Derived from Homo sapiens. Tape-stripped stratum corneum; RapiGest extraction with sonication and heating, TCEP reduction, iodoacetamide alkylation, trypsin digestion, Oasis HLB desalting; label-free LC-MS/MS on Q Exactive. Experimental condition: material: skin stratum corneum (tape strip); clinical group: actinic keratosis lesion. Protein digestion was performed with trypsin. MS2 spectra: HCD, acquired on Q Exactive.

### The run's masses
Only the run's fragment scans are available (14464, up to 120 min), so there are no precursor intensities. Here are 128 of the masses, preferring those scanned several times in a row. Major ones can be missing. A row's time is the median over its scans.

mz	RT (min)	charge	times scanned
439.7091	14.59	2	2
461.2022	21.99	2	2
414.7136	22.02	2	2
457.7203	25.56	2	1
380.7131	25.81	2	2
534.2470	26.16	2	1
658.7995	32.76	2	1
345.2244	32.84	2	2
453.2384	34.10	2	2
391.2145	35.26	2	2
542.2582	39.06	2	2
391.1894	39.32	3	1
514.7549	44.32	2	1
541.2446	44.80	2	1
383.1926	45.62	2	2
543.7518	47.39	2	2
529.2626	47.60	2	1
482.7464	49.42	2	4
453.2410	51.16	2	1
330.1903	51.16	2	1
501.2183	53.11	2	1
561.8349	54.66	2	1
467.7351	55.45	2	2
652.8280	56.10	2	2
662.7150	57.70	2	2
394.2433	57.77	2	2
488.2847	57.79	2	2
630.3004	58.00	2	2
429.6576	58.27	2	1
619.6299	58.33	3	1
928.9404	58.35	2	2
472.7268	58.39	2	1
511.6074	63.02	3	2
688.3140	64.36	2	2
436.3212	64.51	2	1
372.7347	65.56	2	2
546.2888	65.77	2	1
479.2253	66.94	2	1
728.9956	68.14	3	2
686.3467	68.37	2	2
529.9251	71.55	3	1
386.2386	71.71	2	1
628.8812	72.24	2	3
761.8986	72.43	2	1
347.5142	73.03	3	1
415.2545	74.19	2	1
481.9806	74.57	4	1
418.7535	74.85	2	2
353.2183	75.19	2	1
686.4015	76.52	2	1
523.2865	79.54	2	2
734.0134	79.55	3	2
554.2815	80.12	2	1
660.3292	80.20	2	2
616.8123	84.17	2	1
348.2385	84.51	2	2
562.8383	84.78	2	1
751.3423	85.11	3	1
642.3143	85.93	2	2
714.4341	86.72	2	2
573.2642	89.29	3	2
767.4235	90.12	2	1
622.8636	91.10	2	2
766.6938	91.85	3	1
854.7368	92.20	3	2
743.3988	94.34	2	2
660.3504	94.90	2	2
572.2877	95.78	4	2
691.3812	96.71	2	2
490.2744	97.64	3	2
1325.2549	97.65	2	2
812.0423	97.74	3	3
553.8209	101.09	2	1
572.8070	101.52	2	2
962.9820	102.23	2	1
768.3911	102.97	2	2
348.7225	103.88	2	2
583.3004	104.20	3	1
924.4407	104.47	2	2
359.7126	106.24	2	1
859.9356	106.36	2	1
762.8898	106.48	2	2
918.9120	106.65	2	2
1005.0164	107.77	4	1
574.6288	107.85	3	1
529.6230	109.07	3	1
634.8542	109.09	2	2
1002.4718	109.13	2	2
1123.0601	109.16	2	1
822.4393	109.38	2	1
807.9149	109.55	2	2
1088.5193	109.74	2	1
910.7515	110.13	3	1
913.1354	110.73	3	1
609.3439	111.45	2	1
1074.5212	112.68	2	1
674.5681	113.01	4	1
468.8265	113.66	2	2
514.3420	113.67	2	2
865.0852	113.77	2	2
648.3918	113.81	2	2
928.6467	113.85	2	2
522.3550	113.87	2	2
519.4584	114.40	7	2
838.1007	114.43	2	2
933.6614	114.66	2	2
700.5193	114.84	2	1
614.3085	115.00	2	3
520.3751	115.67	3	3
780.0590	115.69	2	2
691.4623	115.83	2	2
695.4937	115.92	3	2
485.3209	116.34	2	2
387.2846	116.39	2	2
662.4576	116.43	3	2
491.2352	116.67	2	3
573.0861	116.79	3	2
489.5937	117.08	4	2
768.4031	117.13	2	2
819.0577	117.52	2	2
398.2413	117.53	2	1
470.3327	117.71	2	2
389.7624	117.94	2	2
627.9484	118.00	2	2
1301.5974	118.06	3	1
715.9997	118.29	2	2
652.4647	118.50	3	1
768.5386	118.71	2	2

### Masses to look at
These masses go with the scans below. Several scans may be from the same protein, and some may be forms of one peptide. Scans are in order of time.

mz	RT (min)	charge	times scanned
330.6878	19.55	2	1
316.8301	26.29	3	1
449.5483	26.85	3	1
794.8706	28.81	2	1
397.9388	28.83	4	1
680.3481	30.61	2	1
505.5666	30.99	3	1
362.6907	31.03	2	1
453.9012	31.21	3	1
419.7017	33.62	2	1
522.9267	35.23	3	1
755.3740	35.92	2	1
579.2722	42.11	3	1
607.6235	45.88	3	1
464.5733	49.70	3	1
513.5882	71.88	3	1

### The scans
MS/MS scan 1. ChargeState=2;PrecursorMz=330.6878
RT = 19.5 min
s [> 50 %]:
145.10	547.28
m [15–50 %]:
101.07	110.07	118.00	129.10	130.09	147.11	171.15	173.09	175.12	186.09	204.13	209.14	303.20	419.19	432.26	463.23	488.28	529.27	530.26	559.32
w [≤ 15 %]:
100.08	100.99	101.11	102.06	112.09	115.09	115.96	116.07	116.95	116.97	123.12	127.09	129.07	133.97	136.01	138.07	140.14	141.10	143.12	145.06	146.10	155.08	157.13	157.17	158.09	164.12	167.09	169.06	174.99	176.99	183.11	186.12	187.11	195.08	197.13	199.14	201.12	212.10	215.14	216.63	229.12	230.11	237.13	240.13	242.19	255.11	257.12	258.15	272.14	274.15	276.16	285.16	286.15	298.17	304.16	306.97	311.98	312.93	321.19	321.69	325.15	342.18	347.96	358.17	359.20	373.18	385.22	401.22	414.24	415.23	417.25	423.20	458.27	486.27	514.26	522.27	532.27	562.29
Annotation:
* 147.11 = y1 +K
* 204.13 = y2 +G
* 303.20 = y3 +V
* 488.28 = y5 +GQ
* 559.32 = y6 +A
* 173.09 = b2 +TA
* 230.11 = b3 +G
* 358.17 = b4 +Q
* 514.26 = b6 +VG
* 129.10 = y1-H2O
* 130.09 = y1-NH3
* 186.12 = y2-H2O
* 187.11 = y2-NH3
* 155.08 = b2-H2O
* 212.10 = b3-H2O
* 145.10 = a2
* 486.27 = a6
* 321.69 = precursor-H2O++
* 257.12 = int. AGQ
* 285.16 = int. GQV
* 342.18 = int. GQVG
* 101.07 = imm(Q)
* 101.11 = imm(K)
* 146.10 = a2 iso1
Interpretation: TAGQVGK
ID confidence: 0.98
Alternative assignments: -

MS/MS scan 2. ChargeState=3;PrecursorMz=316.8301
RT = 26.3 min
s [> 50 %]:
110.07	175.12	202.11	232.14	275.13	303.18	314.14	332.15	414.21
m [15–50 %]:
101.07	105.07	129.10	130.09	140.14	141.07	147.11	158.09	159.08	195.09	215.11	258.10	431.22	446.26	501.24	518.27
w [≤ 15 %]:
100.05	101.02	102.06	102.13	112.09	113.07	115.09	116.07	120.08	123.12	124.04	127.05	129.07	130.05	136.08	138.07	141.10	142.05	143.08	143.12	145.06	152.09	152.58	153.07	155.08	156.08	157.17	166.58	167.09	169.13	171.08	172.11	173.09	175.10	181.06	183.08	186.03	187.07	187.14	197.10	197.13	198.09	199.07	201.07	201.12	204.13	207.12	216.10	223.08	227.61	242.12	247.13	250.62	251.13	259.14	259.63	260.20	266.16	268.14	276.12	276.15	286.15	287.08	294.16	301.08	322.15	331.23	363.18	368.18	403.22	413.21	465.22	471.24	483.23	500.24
Annotation:
* 175.12 = y1 +R
* 232.14 = y2 +G
* 303.18 = y3 +A
* 152.09 = y3++
* 518.27 = y5 +SQ
* 275.13 = b2 +HH
* 138.07 = b2++
* 332.15 = b3 +G
* 166.58 = b3++
* 259.63 = b5++ +VS
* 158.09 = y1-NH3
* 215.11 = y2-NH3
* 286.15 = y3-NH3
* 414.21 = y4-NH3
* 501.24 = y5-NH3
* 251.13 = y5-NH3++
* 314.14 = b3-H2O
* 500.24 = b5-H2O
* 250.62 = b5-H2O++
* 247.13 = a2
* 129.07 = int. AG
* 167.09 = int. HG-CO
* 195.09 = int. HG
* 198.09 = int. SQ-H2O
* 216.10 = int. SQ
* 294.16 = int. HGV
* 101.07 = imm(Q)
* 110.07 = imm(H)
* 112.09 = imm(R-NH3)
Interpretation: HHGVSQAGR
ID confidence: 0.99
Alternative assignments: -

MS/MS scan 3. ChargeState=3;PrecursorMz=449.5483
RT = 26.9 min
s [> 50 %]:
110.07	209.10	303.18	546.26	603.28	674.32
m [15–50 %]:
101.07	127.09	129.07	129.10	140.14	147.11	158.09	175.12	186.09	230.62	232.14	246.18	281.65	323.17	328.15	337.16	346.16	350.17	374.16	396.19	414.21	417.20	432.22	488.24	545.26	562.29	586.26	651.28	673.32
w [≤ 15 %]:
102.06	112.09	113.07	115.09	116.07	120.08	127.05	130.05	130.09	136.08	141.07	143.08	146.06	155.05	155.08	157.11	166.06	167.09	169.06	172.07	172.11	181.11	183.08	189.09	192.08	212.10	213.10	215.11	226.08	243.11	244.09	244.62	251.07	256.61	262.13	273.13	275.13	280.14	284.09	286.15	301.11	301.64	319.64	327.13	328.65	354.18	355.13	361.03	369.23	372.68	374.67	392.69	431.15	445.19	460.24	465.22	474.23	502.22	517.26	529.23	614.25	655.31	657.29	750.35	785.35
Annotation:
* 175.12 = y1 +R
* 232.14 = y2 +G
* 303.18 = y3 +A
* 432.22 = y4 +E
* 546.26 = y5 +N
* 603.28 = y6 +G
* 674.32 = y7 +A
* 209.10 = b2 +AH
* 346.16 = b3 +H
* 417.20 = b4 +A
* 488.24 = b5 +A
* 244.62 = b5++
* 545.26 = b6 +G
* 273.13 = b6++
* 673.32 = b7 +Q
* 337.16 = b7++
* 372.68 = b8++ +A
* 157.11 = y1-H2O
* 158.09 = y1-NH3
* 215.11 = y2-NH3
* 286.15 = y3-NH3
* 414.21 = y4-H2O
* 529.23 = y5-NH3
* 586.26 = y6-NH3
* 657.29 = y7-NH3
* 392.69 = y8-H2O++
* 328.15 = b3-H2O
* 328.65 = b7-NH3++
* 181.11 = a2
* 460.24 = a5
* 517.26 = a6
* 115.09 = int. AA-CO
* 129.07 = int. AG
* 143.08 = int. AA
* 172.07 = int. GN
* 186.09 = int. GQ
* 226.08 = int. NE-H2O
* 243.11 = int. AGN
* 244.09 = int. NE
* 275.13 = int. HH
* 280.14 = int. HAA
* 301.11 = int. GNE
* 101.07 = imm(Q)
* 102.06 = imm(E)
* 110.07 = imm(H)
* 112.09 = imm(R-NH3)
Interpretation: AHHAAGQAGNEAGR
ID confidence: 0.99
Alternative assignments: -

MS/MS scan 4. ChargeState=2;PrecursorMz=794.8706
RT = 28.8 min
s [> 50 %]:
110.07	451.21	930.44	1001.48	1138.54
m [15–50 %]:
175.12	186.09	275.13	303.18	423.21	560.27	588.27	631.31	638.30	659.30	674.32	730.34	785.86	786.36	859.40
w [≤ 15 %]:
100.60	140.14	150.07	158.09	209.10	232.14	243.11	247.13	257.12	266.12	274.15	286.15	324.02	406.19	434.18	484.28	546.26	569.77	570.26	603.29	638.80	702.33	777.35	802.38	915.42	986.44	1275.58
Compared with scan 3, this peptide measures about 242.10 Da heavier. The peaks in common include that scan's y1, y2, y3, y5, y6 and y7. Shifted by that mass: that scan's b2 to 451.21 (b5 here), b3 to 588.27 (b6 here), b4 to 659.30 (b7 here), b5 to 730.34 (b8 here), b7 to 915.42 (b10 here).
Annotation:
* 175.12 = y1 +R
* 232.14 = y2 +G
* 303.18 = y3 +A
* 546.26 = y5 +NE
* 603.29 = y6 +G
* 674.32 = y7 +A
* 802.38 = y8 +Q
* 859.40 = y9 +G
* 930.44 = y10 +A
* 1001.48 = y11 +A
* 1138.54 = y12 +H
* 569.77 = y12++
* 1275.58 = y13 +H
* 638.30 = y13++
* 702.33 = y15++ +GA
* 186.09 = b2 +GQ
* 243.11 = b3 +G
* 451.21 = b5 +AH
* 588.27 = b6 +H
* 659.30 = b7 +A
* 730.34 = b8 +A
* 915.42 = b10 +GQ
* 286.15 = y3-NH3
* 434.18 = b5-NH3
* 158.09 = a2
* 423.21 = a5
* 560.27 = a6
* 631.31 = a7
* 785.86 = precursor-H2O++
* 786.36 = precursor-NH3++
* 209.10 = int. AH
* 247.13 = int. HH-CO
* 257.12 = int. QGA
* 266.12 = int. GAH
* 275.13 = int. HH
* 110.07 = imm(H)
Interpretation: GQGAHHAAGQAGNEAGR
ID confidence: 0.99
Alternative assignments: -

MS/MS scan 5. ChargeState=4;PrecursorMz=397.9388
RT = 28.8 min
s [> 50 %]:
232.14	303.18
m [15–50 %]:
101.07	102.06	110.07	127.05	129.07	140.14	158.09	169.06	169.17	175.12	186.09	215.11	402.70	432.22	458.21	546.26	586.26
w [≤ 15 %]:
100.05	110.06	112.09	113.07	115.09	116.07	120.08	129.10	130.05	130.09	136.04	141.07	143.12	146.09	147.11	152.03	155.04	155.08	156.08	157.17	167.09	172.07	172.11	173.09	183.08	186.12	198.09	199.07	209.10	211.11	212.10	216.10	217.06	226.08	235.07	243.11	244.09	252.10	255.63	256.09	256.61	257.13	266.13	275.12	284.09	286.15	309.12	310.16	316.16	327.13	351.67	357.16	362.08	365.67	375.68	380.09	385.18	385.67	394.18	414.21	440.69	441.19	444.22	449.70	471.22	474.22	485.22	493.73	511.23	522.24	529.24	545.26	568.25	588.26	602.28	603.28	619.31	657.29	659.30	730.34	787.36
Same neutral mass as scan 4, in a different charge state and at about the same time. Recurring here: that scan's b6, b7, b8, y1, y2, y3, y5 and y6.
Annotation:
* 175.12 = y1 +R
* 232.14 = y2 +G
* 303.18 = y3 +A
* 432.22 = y4 +E
* 546.26 = y5 +N
* 603.28 = y6 +G
* 186.09 = b2 +GQ
* 243.11 = b3 +G
* 588.26 = b6 +AHH
* 659.30 = b7 +A
* 730.34 = b8 +A
* 365.67 = b8++
* 787.36 = b9 +G
* 394.18 = b9++
* 458.21 = b10++ +Q
* 493.73 = b11++ +A
* 522.24 = b12++ +G
* 286.15 = y3-NH3
* 414.21 = y4-H2O
* 529.24 = y5-NH3
* 586.26 = y6-NH3
* 657.29 = y7-NH3
* 169.06 = b2-NH3
* 226.08 = b3-NH3
* 357.16 = b8-NH3++
* 385.18 = b9-H2O++
* 385.67 = b9-NH3++
* 449.70 = b10-NH3++
* 485.22 = b11-NH3++
* 158.09 = a2
* 215.11 = a3
* 129.07 = int. GA
* 172.07 = int. GN
* 209.10 = int. AH
* 216.10 = int. NE-CO
* 244.09 = int. NE
* 257.13 = int. QGA
* 266.13 = int. GAH
* 275.12 = int. HH
* 101.07 = imm(Q)
* 102.06 = imm(E)
* 110.07 = imm(H)
* 112.09 = imm(R-NH3)
Interpretation: GQGAHHAAGQAGNEAGR
ID confidence: 0.99
Alternative assignments: -

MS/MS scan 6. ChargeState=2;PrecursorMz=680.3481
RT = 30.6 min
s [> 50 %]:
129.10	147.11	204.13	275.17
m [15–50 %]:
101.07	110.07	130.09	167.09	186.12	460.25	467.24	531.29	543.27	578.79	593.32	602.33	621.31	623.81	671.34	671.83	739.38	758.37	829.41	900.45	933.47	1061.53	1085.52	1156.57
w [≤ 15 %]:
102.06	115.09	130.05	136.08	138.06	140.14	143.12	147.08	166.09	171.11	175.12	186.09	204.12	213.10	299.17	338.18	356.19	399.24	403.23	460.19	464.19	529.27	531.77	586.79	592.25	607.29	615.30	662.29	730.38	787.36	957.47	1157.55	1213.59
Annotation:
* 147.11 = y1 +K
* 204.13 = y2 +G
* 275.17 = y3 +A
* 403.23 = y4 +Q
* 460.25 = y5 +G
* 531.29 = y6 +A
* 602.33 = y7 +A
* 739.38 = y8 +H
* 933.47 = y9 +H(+57.02)
* 467.24 = y9++
* 1061.53 = y11 +GA
* 623.81 = y13++ +GQ
* 171.11 = b2 +LG
* 299.17 = b3 +Q
* 356.19 = b4 +G
* 621.31 = b6 +AH(+57.02)
* 758.37 = b7 +H
* 829.41 = b8 +A
* 900.45 = b9 +A
* 957.47 = b10 +G
* 1085.52 = b11 +Q
* 543.27 = b11++
* 1156.57 = b12 +A
* 578.79 = b12++
* 1213.59 = b13 +G
* 607.29 = b13++
* 129.10 = y1-H2O
* 130.09 = y1-NH3
* 186.12 = y2-H2O
* 586.79 = y12-NH3++
* 615.30 = y13-NH3++
* 338.18 = b4-H2O
* 143.12 = a2
* 593.32 = a6
* 730.38 = a7
* 671.34 = precursor-H2O++
* 671.83 = precursor-NH3++
* 186.09 = int. GQ
* 101.07 = imm(Q)
* 110.07 = imm(H)
Interpretation: LGQGAH(+57.02)HAAGQAGK
ID confidence: 0.90
Alternative assignments: -

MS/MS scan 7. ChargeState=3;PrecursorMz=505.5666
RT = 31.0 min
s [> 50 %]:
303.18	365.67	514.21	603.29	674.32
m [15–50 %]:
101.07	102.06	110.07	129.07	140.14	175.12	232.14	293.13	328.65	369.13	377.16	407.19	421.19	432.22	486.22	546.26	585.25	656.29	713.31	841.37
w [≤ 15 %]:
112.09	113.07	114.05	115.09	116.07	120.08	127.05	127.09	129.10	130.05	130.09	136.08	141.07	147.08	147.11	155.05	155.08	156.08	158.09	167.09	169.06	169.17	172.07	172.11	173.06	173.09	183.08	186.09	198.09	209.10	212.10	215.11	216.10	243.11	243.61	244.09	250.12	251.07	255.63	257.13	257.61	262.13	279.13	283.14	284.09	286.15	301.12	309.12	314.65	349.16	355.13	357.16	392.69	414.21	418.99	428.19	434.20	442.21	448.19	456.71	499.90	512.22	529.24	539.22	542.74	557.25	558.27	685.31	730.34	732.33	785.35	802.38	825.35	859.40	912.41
Annotation:
* 175.12 = y1 +R
* 232.14 = y2 +G
* 303.18 = y3 +A
* 432.22 = y4 +E
* 546.26 = y5 +N
* 603.29 = y6 +G
* 674.32 = y7 +A
* 802.38 = y8 +Q
* 859.40 = y9 +G
* 558.27 = y12++ +NAA
* 186.09 = b2 +QG
* 585.25 = b6
* 656.29 = b7 +A
* 713.31 = b8 +G
* 841.37 = b9 +Q
* 912.41 = b10 +A
* 215.11 = y2-NH3
* 286.15 = y3-NH3
* 414.21 = y4-H2O
* 529.24 = y5-NH3
* 785.35 = y8-NH3
* 392.69 = y8-H2O++
* 685.31 = y15-NH3++
* 169.06 = b2-NH3
* 101.07 = a1
* 158.09 = a2
* 499.90 = precursor-NH3+++
* 129.07 = int. AG
* 172.07 = int. GN
* 216.10 = int. NE-CO
* 243.11 = int. AGN
* 244.09 = int. NE
* 257.13 = int. NAA
* 301.12 = int. DNA
* 102.06 = imm(E)
* 112.09 = imm(R-NH3)
Interpretation: QGVDNAAGQAGNEAGR
ID confidence: 0.90
Alternative assignments: -

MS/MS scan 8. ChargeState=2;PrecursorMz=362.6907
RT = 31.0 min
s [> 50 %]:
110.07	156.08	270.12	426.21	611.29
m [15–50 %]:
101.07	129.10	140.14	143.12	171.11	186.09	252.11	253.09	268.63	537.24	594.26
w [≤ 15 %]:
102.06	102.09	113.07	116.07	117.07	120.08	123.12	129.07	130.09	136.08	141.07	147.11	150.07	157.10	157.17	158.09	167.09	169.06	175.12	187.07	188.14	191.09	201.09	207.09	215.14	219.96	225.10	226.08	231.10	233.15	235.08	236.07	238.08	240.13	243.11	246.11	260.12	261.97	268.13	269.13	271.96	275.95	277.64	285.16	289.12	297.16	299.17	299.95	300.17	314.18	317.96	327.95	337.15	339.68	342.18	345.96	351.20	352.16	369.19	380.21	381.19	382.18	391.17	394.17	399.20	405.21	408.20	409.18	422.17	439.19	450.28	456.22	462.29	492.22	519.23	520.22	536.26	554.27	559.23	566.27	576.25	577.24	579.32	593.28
Annotation:
* 156.08 = y1 +H
* 270.12 = y2 +N
* 369.19 = y3 +V
* 426.21 = y4 +G
* 554.27 = y5 +Q
* 277.64 = y5++
* 611.29 = y6 +G
* 171.11 = b2 +LG
* 299.17 = b3 +Q
* 252.11 = y2-H2O
* 253.09 = y2-NH3
* 352.16 = y3-NH3
* 408.20 = y4-H2O
* 409.18 = y4-NH3
* 537.24 = y5-NH3
* 594.26 = y6-NH3
* 143.12 = a2
* 129.10 = int. GV-CO
* 157.10 = int. GV
* 158.09 = int. GQ-CO
* 186.09 = int. GQ
* 243.11 = int. GQG
* 285.16 = int. QGV
* 342.18 = int. GQGV
* 399.20 = int. QGVN
* 101.07 = imm(Q)
* 110.07 = imm(H)
Interpretation: LGQGVNH
ID confidence: 0.99
Alternative assignments: -

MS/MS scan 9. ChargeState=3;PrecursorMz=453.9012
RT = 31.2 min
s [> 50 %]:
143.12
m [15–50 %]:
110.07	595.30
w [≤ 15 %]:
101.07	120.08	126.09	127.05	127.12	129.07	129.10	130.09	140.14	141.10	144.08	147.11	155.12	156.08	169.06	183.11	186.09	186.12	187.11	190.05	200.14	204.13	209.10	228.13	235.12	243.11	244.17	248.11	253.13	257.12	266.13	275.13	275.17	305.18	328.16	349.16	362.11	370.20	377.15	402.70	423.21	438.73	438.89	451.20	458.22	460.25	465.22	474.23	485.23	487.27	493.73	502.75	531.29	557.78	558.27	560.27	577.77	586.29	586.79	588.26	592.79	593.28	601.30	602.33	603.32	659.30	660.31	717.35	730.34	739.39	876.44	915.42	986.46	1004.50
The same neutral mass as scan 6, in a different charge state. A modification may sit on another residue here, which would move the fragments between the two sites. Recurring here: that scan's y1, y2, y3, y5, y6, y7 and y8.
Annotation:
* 147.11 = y1 +K
* 204.13 = y2 +G
* 275.17 = y3 +A
* 460.25 = y5 +GQ
* 531.29 = y6 +A
* 602.33 = y7 +A
* 739.39 = y8 +H
* 370.20 = y8++
* 876.44 = y9 +H
* 438.73 = y9++
* 1004.50 = y11 +GA
* 502.75 = y11++
* 595.30 = y13++ +GQ
* 228.13 = b2 +(+57.02)-LG
* 129.10 = y1-H2O
* 130.09 = y1-NH3
* 186.12 = y2-H2O
* 187.11 = y2-NH3
* 558.27 = y12-NH3++
* 586.79 = y13-NH3++
* 143.12 = a1
* 200.14 = a2
* 129.07 = int. GA
* 186.09 = int. GQ
* 209.10 = int. AH
* 243.11 = int. GQG
* 257.12 = int. QGA
* 266.13 = int. GAH
* 275.13 = int. HH
* 101.07 = imm(Q)
* 110.07 = imm(H)
Interpretation: (+57.02)-LGQGAHHAAGQAGK
ID confidence: 0.85
Alternative assignments: another sequence or form (prob. 0.15)

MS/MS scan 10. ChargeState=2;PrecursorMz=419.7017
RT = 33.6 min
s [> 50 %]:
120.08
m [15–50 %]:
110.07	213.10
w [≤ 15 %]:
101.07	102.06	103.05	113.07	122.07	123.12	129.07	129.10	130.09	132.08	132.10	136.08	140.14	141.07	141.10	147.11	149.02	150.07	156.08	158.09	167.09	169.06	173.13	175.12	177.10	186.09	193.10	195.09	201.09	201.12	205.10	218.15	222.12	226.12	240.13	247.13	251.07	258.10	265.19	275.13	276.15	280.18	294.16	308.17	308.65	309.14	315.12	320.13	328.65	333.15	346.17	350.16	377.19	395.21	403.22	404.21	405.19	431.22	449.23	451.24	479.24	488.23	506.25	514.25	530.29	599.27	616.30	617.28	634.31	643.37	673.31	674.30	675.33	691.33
Annotation:
* 213.10 = y2 +HG
* 350.16 = y3 +H
* 449.23 = y4 +V
* 506.25 = y5 +G
* 634.31 = y6 +Q
* 691.33 = y7 +G
* 346.17 = y7++
* 205.10 = b2 +FG
* 333.15 = b3 +Q
* 195.09 = y2-H2O
* 431.22 = y4-H2O
* 617.28 = y6-NH3
* 309.14 = y6-NH3++
* 674.30 = y7-NH3
* 177.10 = a2
* 158.09 = int. GQ-CO
* 186.09 = int. GQ
* 247.13 = int. HH-CO
* 275.13 = int. HH
* 294.16 = int. GVH
* 101.07 = imm(Q)
* 110.07 = imm(H)
* 120.08 = imm(F)
Interpretation: FGQGVHHG
ID confidence: 0.99
Alternative assignments: -

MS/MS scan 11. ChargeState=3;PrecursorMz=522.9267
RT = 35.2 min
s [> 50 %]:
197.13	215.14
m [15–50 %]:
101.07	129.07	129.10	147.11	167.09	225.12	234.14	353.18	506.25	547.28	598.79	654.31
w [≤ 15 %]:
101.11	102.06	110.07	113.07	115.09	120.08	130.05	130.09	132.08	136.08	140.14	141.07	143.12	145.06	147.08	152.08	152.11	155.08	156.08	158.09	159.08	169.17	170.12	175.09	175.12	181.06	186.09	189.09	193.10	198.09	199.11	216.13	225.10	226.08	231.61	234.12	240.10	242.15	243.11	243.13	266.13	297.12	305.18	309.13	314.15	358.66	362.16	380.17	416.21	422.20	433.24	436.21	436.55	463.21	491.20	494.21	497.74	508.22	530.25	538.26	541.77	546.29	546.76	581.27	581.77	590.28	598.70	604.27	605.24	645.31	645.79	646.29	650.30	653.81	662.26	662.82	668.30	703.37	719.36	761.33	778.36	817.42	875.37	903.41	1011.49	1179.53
Annotation:
* 147.11 = y1 +K
* 234.14 = y2 +S
* 305.18 = y3 +A
* 433.24 = y4 +Q
* 547.28 = y5 +N
* 703.37 = y7 +GV
* 817.42 = y8 +N
* 1011.49 = y9 +H(+57.02)
* 506.25 = y9++
* 541.77 = y10++ +A
* 598.79 = y11++ +N
* 662.82 = y12++ +Q
* 719.36 = y13++ +L
* 243.13 = b2 +EL
* 129.10 = y1-H2O
* 130.09 = y1-NH3
* 216.13 = y2-H2O
* 416.21 = y4-NH3
* 530.25 = y5-NH3
* 497.74 = y9-NH3++
* 590.28 = y11-NH3++
* 653.81 = y12-H2O++
* 654.31 = y12-NH3++
* 225.12 = b2-H2O
* 353.18 = b3-H2O
* 903.41 = b8-H2O
* 102.06 = a1
* 215.14 = a2
* 141.07 = int. AS-H2O
* 158.09 = int. NA-CO
* 159.08 = int. AS
* 186.09 = int. NA
* 242.15 = int. LQ
* 243.11 = int. QN
* 266.13 = int. AH(+57.02)
* 309.13 = int. H(+57.02)N
* 314.15 = int. QNA
* 380.17 = int. NAH(+57.02)
* 494.21 = int. NAH(+57.02)N
* 508.22 = int. QNAH(+57.02)
* 101.07 = imm(Q)
* 101.11 = imm(K)
* 110.07 = imm(H)
Interpretation: ELQNAH(+57.02)NGVNQASK
ID confidence: 0.90
Alternative assignments: -

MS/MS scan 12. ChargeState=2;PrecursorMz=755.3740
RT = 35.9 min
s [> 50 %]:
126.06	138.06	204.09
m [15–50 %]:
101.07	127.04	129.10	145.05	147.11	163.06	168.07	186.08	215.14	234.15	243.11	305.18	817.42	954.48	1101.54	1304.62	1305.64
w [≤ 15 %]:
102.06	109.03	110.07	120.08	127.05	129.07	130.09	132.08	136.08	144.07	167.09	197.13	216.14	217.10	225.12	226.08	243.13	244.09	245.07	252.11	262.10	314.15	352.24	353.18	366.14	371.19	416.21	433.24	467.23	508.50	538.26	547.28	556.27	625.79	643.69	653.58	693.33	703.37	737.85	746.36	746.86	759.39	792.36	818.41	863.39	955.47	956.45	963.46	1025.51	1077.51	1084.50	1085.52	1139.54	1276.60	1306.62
Against scan 11, this peptide measures about 57.02 Da lighter. Shared peaks include scan 11's b2, y1, y2, y3, y4, y5, y7 and y8. Shifted by that mass: that scan's y9 to 954.48.
Annotation:
* 147.11 = y1 +K
* 234.15 = y2 +S
* 305.18 = y3 +A
* 433.24 = y4 +Q
* 547.28 = y5 +N
* 703.37 = y7 +GV
* 817.42 = y8 +N
* 954.48 = y9 +H
* 1025.51 = y10 +A
* 1139.54 = y11 +N
* 243.13 = b2 +EL
* 371.19 = b3 +Q
* 556.27 = b5 +NA
* 693.33 = b6 +H
* 963.46 = b9 +NGV
* 1077.51 = b10 +N
* 1276.60 = b12 +QA
* 129.10 = y1-H2O
* 130.09 = y1-NH3
* 216.14 = y2-H2O
* 416.21 = y4-NH3
* 625.79 = y12-NH3++
* 225.12 = b2-H2O
* 353.18 = b3-H2O
* 467.23 = b4-H2O
* 538.26 = b5-H2O
* 102.06 = a1
* 215.14 = a2
* 746.36 = precursor-H2O++
* 746.86 = precursor-NH3++
* 314.15 = int. QNA
* 101.07 = imm(Q)
* 110.07 = imm(H)
Interpretation: ELQNAHNGVNQASK
ID confidence: 0.99
Alternative assignments: -

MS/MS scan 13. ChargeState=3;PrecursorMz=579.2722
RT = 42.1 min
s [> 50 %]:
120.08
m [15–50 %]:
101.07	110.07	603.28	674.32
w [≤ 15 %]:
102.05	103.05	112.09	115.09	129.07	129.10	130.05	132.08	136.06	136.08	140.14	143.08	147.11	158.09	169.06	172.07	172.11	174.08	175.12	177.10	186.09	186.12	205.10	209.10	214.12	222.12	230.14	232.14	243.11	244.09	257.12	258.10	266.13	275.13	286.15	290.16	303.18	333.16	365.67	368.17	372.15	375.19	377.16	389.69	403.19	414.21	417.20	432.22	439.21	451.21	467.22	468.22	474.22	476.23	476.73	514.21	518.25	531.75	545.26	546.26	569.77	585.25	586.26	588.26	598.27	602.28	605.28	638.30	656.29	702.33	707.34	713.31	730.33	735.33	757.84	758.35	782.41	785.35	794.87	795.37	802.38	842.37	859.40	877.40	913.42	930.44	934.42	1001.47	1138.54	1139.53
Relative to scan 4, this peptide measures about 147.07 Da heavier. The peaks in common include that scan's y8, y9, y10, y11, y12, y12++, y13++ and y15++. Moved by the same mass: that scan's b2 to 333.16 (b3 here), b5 to 598.27 (b6 here), b6 to 735.33 (b7 here), b8 to 877.40 (b9 here).
Annotation:
* 175.12 = y1 +R
* 232.14 = y2 +G
* 303.18 = y3 +A
* 432.22 = y4 +E
* 546.26 = y5 +N
* 603.28 = y6 +G
* 674.32 = y7 +A
* 802.38 = y8 +Q
* 859.40 = y9 +G
* 930.44 = y10 +A
* 1001.47 = y11 +A
* 1138.54 = y12 +H
* 569.77 = y12++
* 638.30 = y13++ +H
* 702.33 = y15++ +GA
* 794.87 = y17++ +GQ
* 205.10 = b2 +FG
* 333.16 = b3 +Q
* 598.27 = b6 +GAH
* 735.33 = b7 +H
* 368.17 = b7++
* 877.40 = b9 +AA
* 439.21 = b9++
* 934.42 = b10 +G
* 531.75 = b11++ +Q
* 158.09 = y1-NH3
* 286.15 = y3-NH3
* 414.21 = y4-H2O
* 586.26 = y6-NH3
* 785.35 = y8-NH3
* 842.37 = y9-NH3
* 913.42 = y10-NH3
* 757.84 = y16-NH3++
* 177.10 = a2
* 707.34 = a7
* 115.09 = int. AA-CO
* 129.07 = int. GA
* 143.08 = int. AA
* 172.07 = int. GN
* 186.09 = int. GQ
* 209.10 = int. AH
* 243.11 = int. GQG
* 244.09 = int. NE
* 257.12 = int. QGA
* 266.13 = int. GAH
* 275.13 = int. HH
* 372.15 = int. AGNE
* 403.19 = int. GAHH
* 417.20 = int. AHHA
* 101.07 = imm(Q)
* 102.05 = imm(E)
* 110.07 = imm(H)
* 112.09 = imm(R-NH3)
* 120.08 = imm(F)
* 795.37 = y17++ iso1
Interpretation: FGQGAHHAAGQAGNEAGR
ID confidence: 0.99
Alternative assignments: -

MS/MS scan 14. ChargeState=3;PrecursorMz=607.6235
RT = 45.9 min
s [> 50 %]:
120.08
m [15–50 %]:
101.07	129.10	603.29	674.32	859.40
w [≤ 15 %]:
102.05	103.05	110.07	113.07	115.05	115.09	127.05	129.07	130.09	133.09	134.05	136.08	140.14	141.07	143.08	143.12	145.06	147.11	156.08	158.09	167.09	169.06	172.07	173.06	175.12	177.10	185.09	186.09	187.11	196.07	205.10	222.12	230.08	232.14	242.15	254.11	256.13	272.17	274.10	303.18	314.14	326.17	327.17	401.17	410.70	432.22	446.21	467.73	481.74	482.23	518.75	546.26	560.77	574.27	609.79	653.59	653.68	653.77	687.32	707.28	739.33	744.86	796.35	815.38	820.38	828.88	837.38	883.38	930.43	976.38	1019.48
Annotation:
* 175.12 = y1 +R
* 232.14 = y2 +G
* 303.18 = y3 +A
* 432.22 = y4 +E
* 546.26 = y5 +N
* 603.29 = y6 +G
* 674.32 = y7 +A
* 859.40 = y9 +GQ
* 930.43 = y10 +A
* 744.86 = y15++
* 205.10 = b2 +FG
* 820.38 = b7
* 410.70 = b7++
* 446.21 = b8++ +A
* 481.74 = b9++ +A
* 1019.48 = b10 +G
* 574.27 = b11++ +Q
* 609.79 = b12++ +A
* 158.09 = y1-NH3
* 560.77 = y12-H2O++
* 828.88 = y17-NH3++
* 177.10 = a2
* 115.09 = int. AA-CO
* 129.07 = int. AG
* 143.08 = int. AA
* 172.07 = int. GN
* 186.09 = int. GQ
* 101.07 = imm(Q)
* 102.05 = imm(E)
* 110.07 = imm(H)
* 120.08 = imm(F)
Interpretation: FGQGVH(+57.02)HAAGQAGNEAGR
ID confidence: 0.35
Alternative assignments: FGQGVHH(+57.02)AAGQAGNEAGR (prob. 0.35); another sequence or form (prob. 0.30)
The site of the modification is ambiguous.

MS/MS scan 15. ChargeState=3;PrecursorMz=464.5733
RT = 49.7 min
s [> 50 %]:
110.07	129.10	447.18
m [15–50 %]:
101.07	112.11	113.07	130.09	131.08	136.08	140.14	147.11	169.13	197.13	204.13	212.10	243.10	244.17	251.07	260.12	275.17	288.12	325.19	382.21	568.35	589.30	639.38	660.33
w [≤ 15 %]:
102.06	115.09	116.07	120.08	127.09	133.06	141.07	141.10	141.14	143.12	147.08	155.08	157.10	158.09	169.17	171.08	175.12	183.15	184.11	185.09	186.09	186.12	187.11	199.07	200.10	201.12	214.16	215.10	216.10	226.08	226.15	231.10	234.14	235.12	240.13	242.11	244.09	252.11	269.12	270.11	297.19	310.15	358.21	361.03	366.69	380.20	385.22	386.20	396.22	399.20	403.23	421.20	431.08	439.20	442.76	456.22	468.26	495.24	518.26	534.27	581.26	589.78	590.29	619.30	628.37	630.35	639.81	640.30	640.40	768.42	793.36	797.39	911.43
Annotation:
* 147.11 = y1 +K
* 204.13 = y2 +G
* 275.17 = y3 +A
* 403.23 = y4 +Q
* 518.26 = y5 +D
* 589.30 = y6 +A
* 660.33 = y7 +A
* 797.39 = y8 +H
* 399.20 = y8++
* 911.43 = y9 +N
* 456.22 = y9++
* 534.27 = y11++ +GV
* 197.13 = b2 +(+26.02)-LG
* 325.19 = b3 +Q
* 382.21 = b4 +G
* 366.69 = b7++ +VNH
* 495.24 = b10++ +AAD
* 129.10 = y1-H2O
* 130.09 = y1-NH3
* 186.12 = y2-H2O
* 187.11 = y2-NH3
* 385.22 = y4-H2O
* 386.20 = y4-NH3
* 589.78 = y12-NH3++
* 112.11 = a1
* 169.13 = a2
* 297.19 = a3
* 101.07 = imm(Q)
* 110.07 = imm(H)
Interpretation: (+26.02)-LGQGVNHAADQAGK
ID confidence: 0.85
Alternative assignments: another sequence or form (prob. 0.15)

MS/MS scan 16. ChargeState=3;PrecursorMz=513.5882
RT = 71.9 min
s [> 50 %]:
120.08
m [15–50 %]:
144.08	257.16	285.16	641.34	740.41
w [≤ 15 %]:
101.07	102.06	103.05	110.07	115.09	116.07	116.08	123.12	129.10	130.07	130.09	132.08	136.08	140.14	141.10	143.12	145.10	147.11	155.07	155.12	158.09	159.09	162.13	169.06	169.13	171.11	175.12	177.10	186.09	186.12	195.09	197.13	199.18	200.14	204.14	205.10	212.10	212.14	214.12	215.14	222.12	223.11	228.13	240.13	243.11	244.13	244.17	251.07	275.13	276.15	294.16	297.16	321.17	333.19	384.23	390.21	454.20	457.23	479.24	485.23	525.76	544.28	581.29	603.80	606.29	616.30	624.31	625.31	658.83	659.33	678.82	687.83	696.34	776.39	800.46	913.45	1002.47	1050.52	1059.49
Against scan 10, the neutral mass is about 700.35 Da heavier. Recurring here: scan 10's b2. Shifted by that mass, divided by the ion's charge: scan 10's y2 to 913.45 (y8 here), y3 to 1050.52 (y9 here), y7++ to 696.34 (y13++ here).
Annotation:
* 147.11 = y1 +K
* 333.19 = y2 +W
* 390.21 = y3 +G
* 606.29 = y5 +SE
* 776.39 = y7 +GL
* 913.45 = y8 +H
* 457.23 = y8++
* 1050.52 = y9 +H
* 525.76 = y9++
* 603.80 = y11++ +GV
* 696.34 = y13++ +GQ
* 205.10 = b2 +FG
* 129.10 = y1-H2O
* 130.09 = y1-NH3
* 658.83 = y12-H2O++
* 659.33 = y12-NH3++
* 177.10 = a2
* 143.12 = int. GL-CO
* 158.09 = int. GQ-CO
* 171.11 = int. GL
* 186.09 = int. GQ
* 195.09 = int. HG
* 243.11 = int. GQG
* 275.13 = int. HH
* 285.16 = int. QGV
* 294.16 = int. GVH
* 101.07 = imm(Q)
* 102.06 = imm(E)
* 110.07 = imm(H)
* 120.08 = imm(F)
* 159.09 = imm(W)
Interpretation: FGQGVHHGLSEGWK
ID confidence: 0.99
Alternative assignments: -

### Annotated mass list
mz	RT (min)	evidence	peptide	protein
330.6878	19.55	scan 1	TAGQVGK	SBSN
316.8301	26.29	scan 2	HHGVSQAGR	SBSN
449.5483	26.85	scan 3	AHHAAGQAGNEAGR	SBSN
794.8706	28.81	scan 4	GQGAHHAAGQAGNEAGR	SBSN
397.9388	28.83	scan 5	GQGAHHAAGQAGNEAGR	SBSN
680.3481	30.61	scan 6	LGQGAH(+57.02)HAAGQAGK	SBSN
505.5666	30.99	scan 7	QGVDNAAGQAGNEAGR	SBSN
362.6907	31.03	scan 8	LGQGVNH	SBSN
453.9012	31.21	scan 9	(+57.02)-LGQGAHHAAGQAGK	SBSN
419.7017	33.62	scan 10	FGQGVHHG	SBSN
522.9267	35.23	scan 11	ELQNAH(+57.02)NGVNQASK	SBSN
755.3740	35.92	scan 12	ELQNAHNGVNQASK	SBSN
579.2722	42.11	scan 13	FGQGAHHAAGQAGNEAGR	SBSN
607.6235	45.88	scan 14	FGQGVH(+57.02)HAAGQAGNEAGR (only a guess)	SBSN, if the peptide is right
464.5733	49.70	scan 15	(+26.02)-LGQGVNHAADQAGK	SBSN
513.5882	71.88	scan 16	FGQGVHHGLSEGWK	SBSN

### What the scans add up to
- Scans 1, 2, 3, 4, 5, 6, 7, 8, 9, 10, 11, 12, 13, 15 and 16: 12 peptides of Suprabasin (SBSN, Q6UWP8). These scans cover residues 154-169, 242-273, 285-291, 409-417, 494-507 and 512-539 of its 590 residues. Scan 14 may belong here too.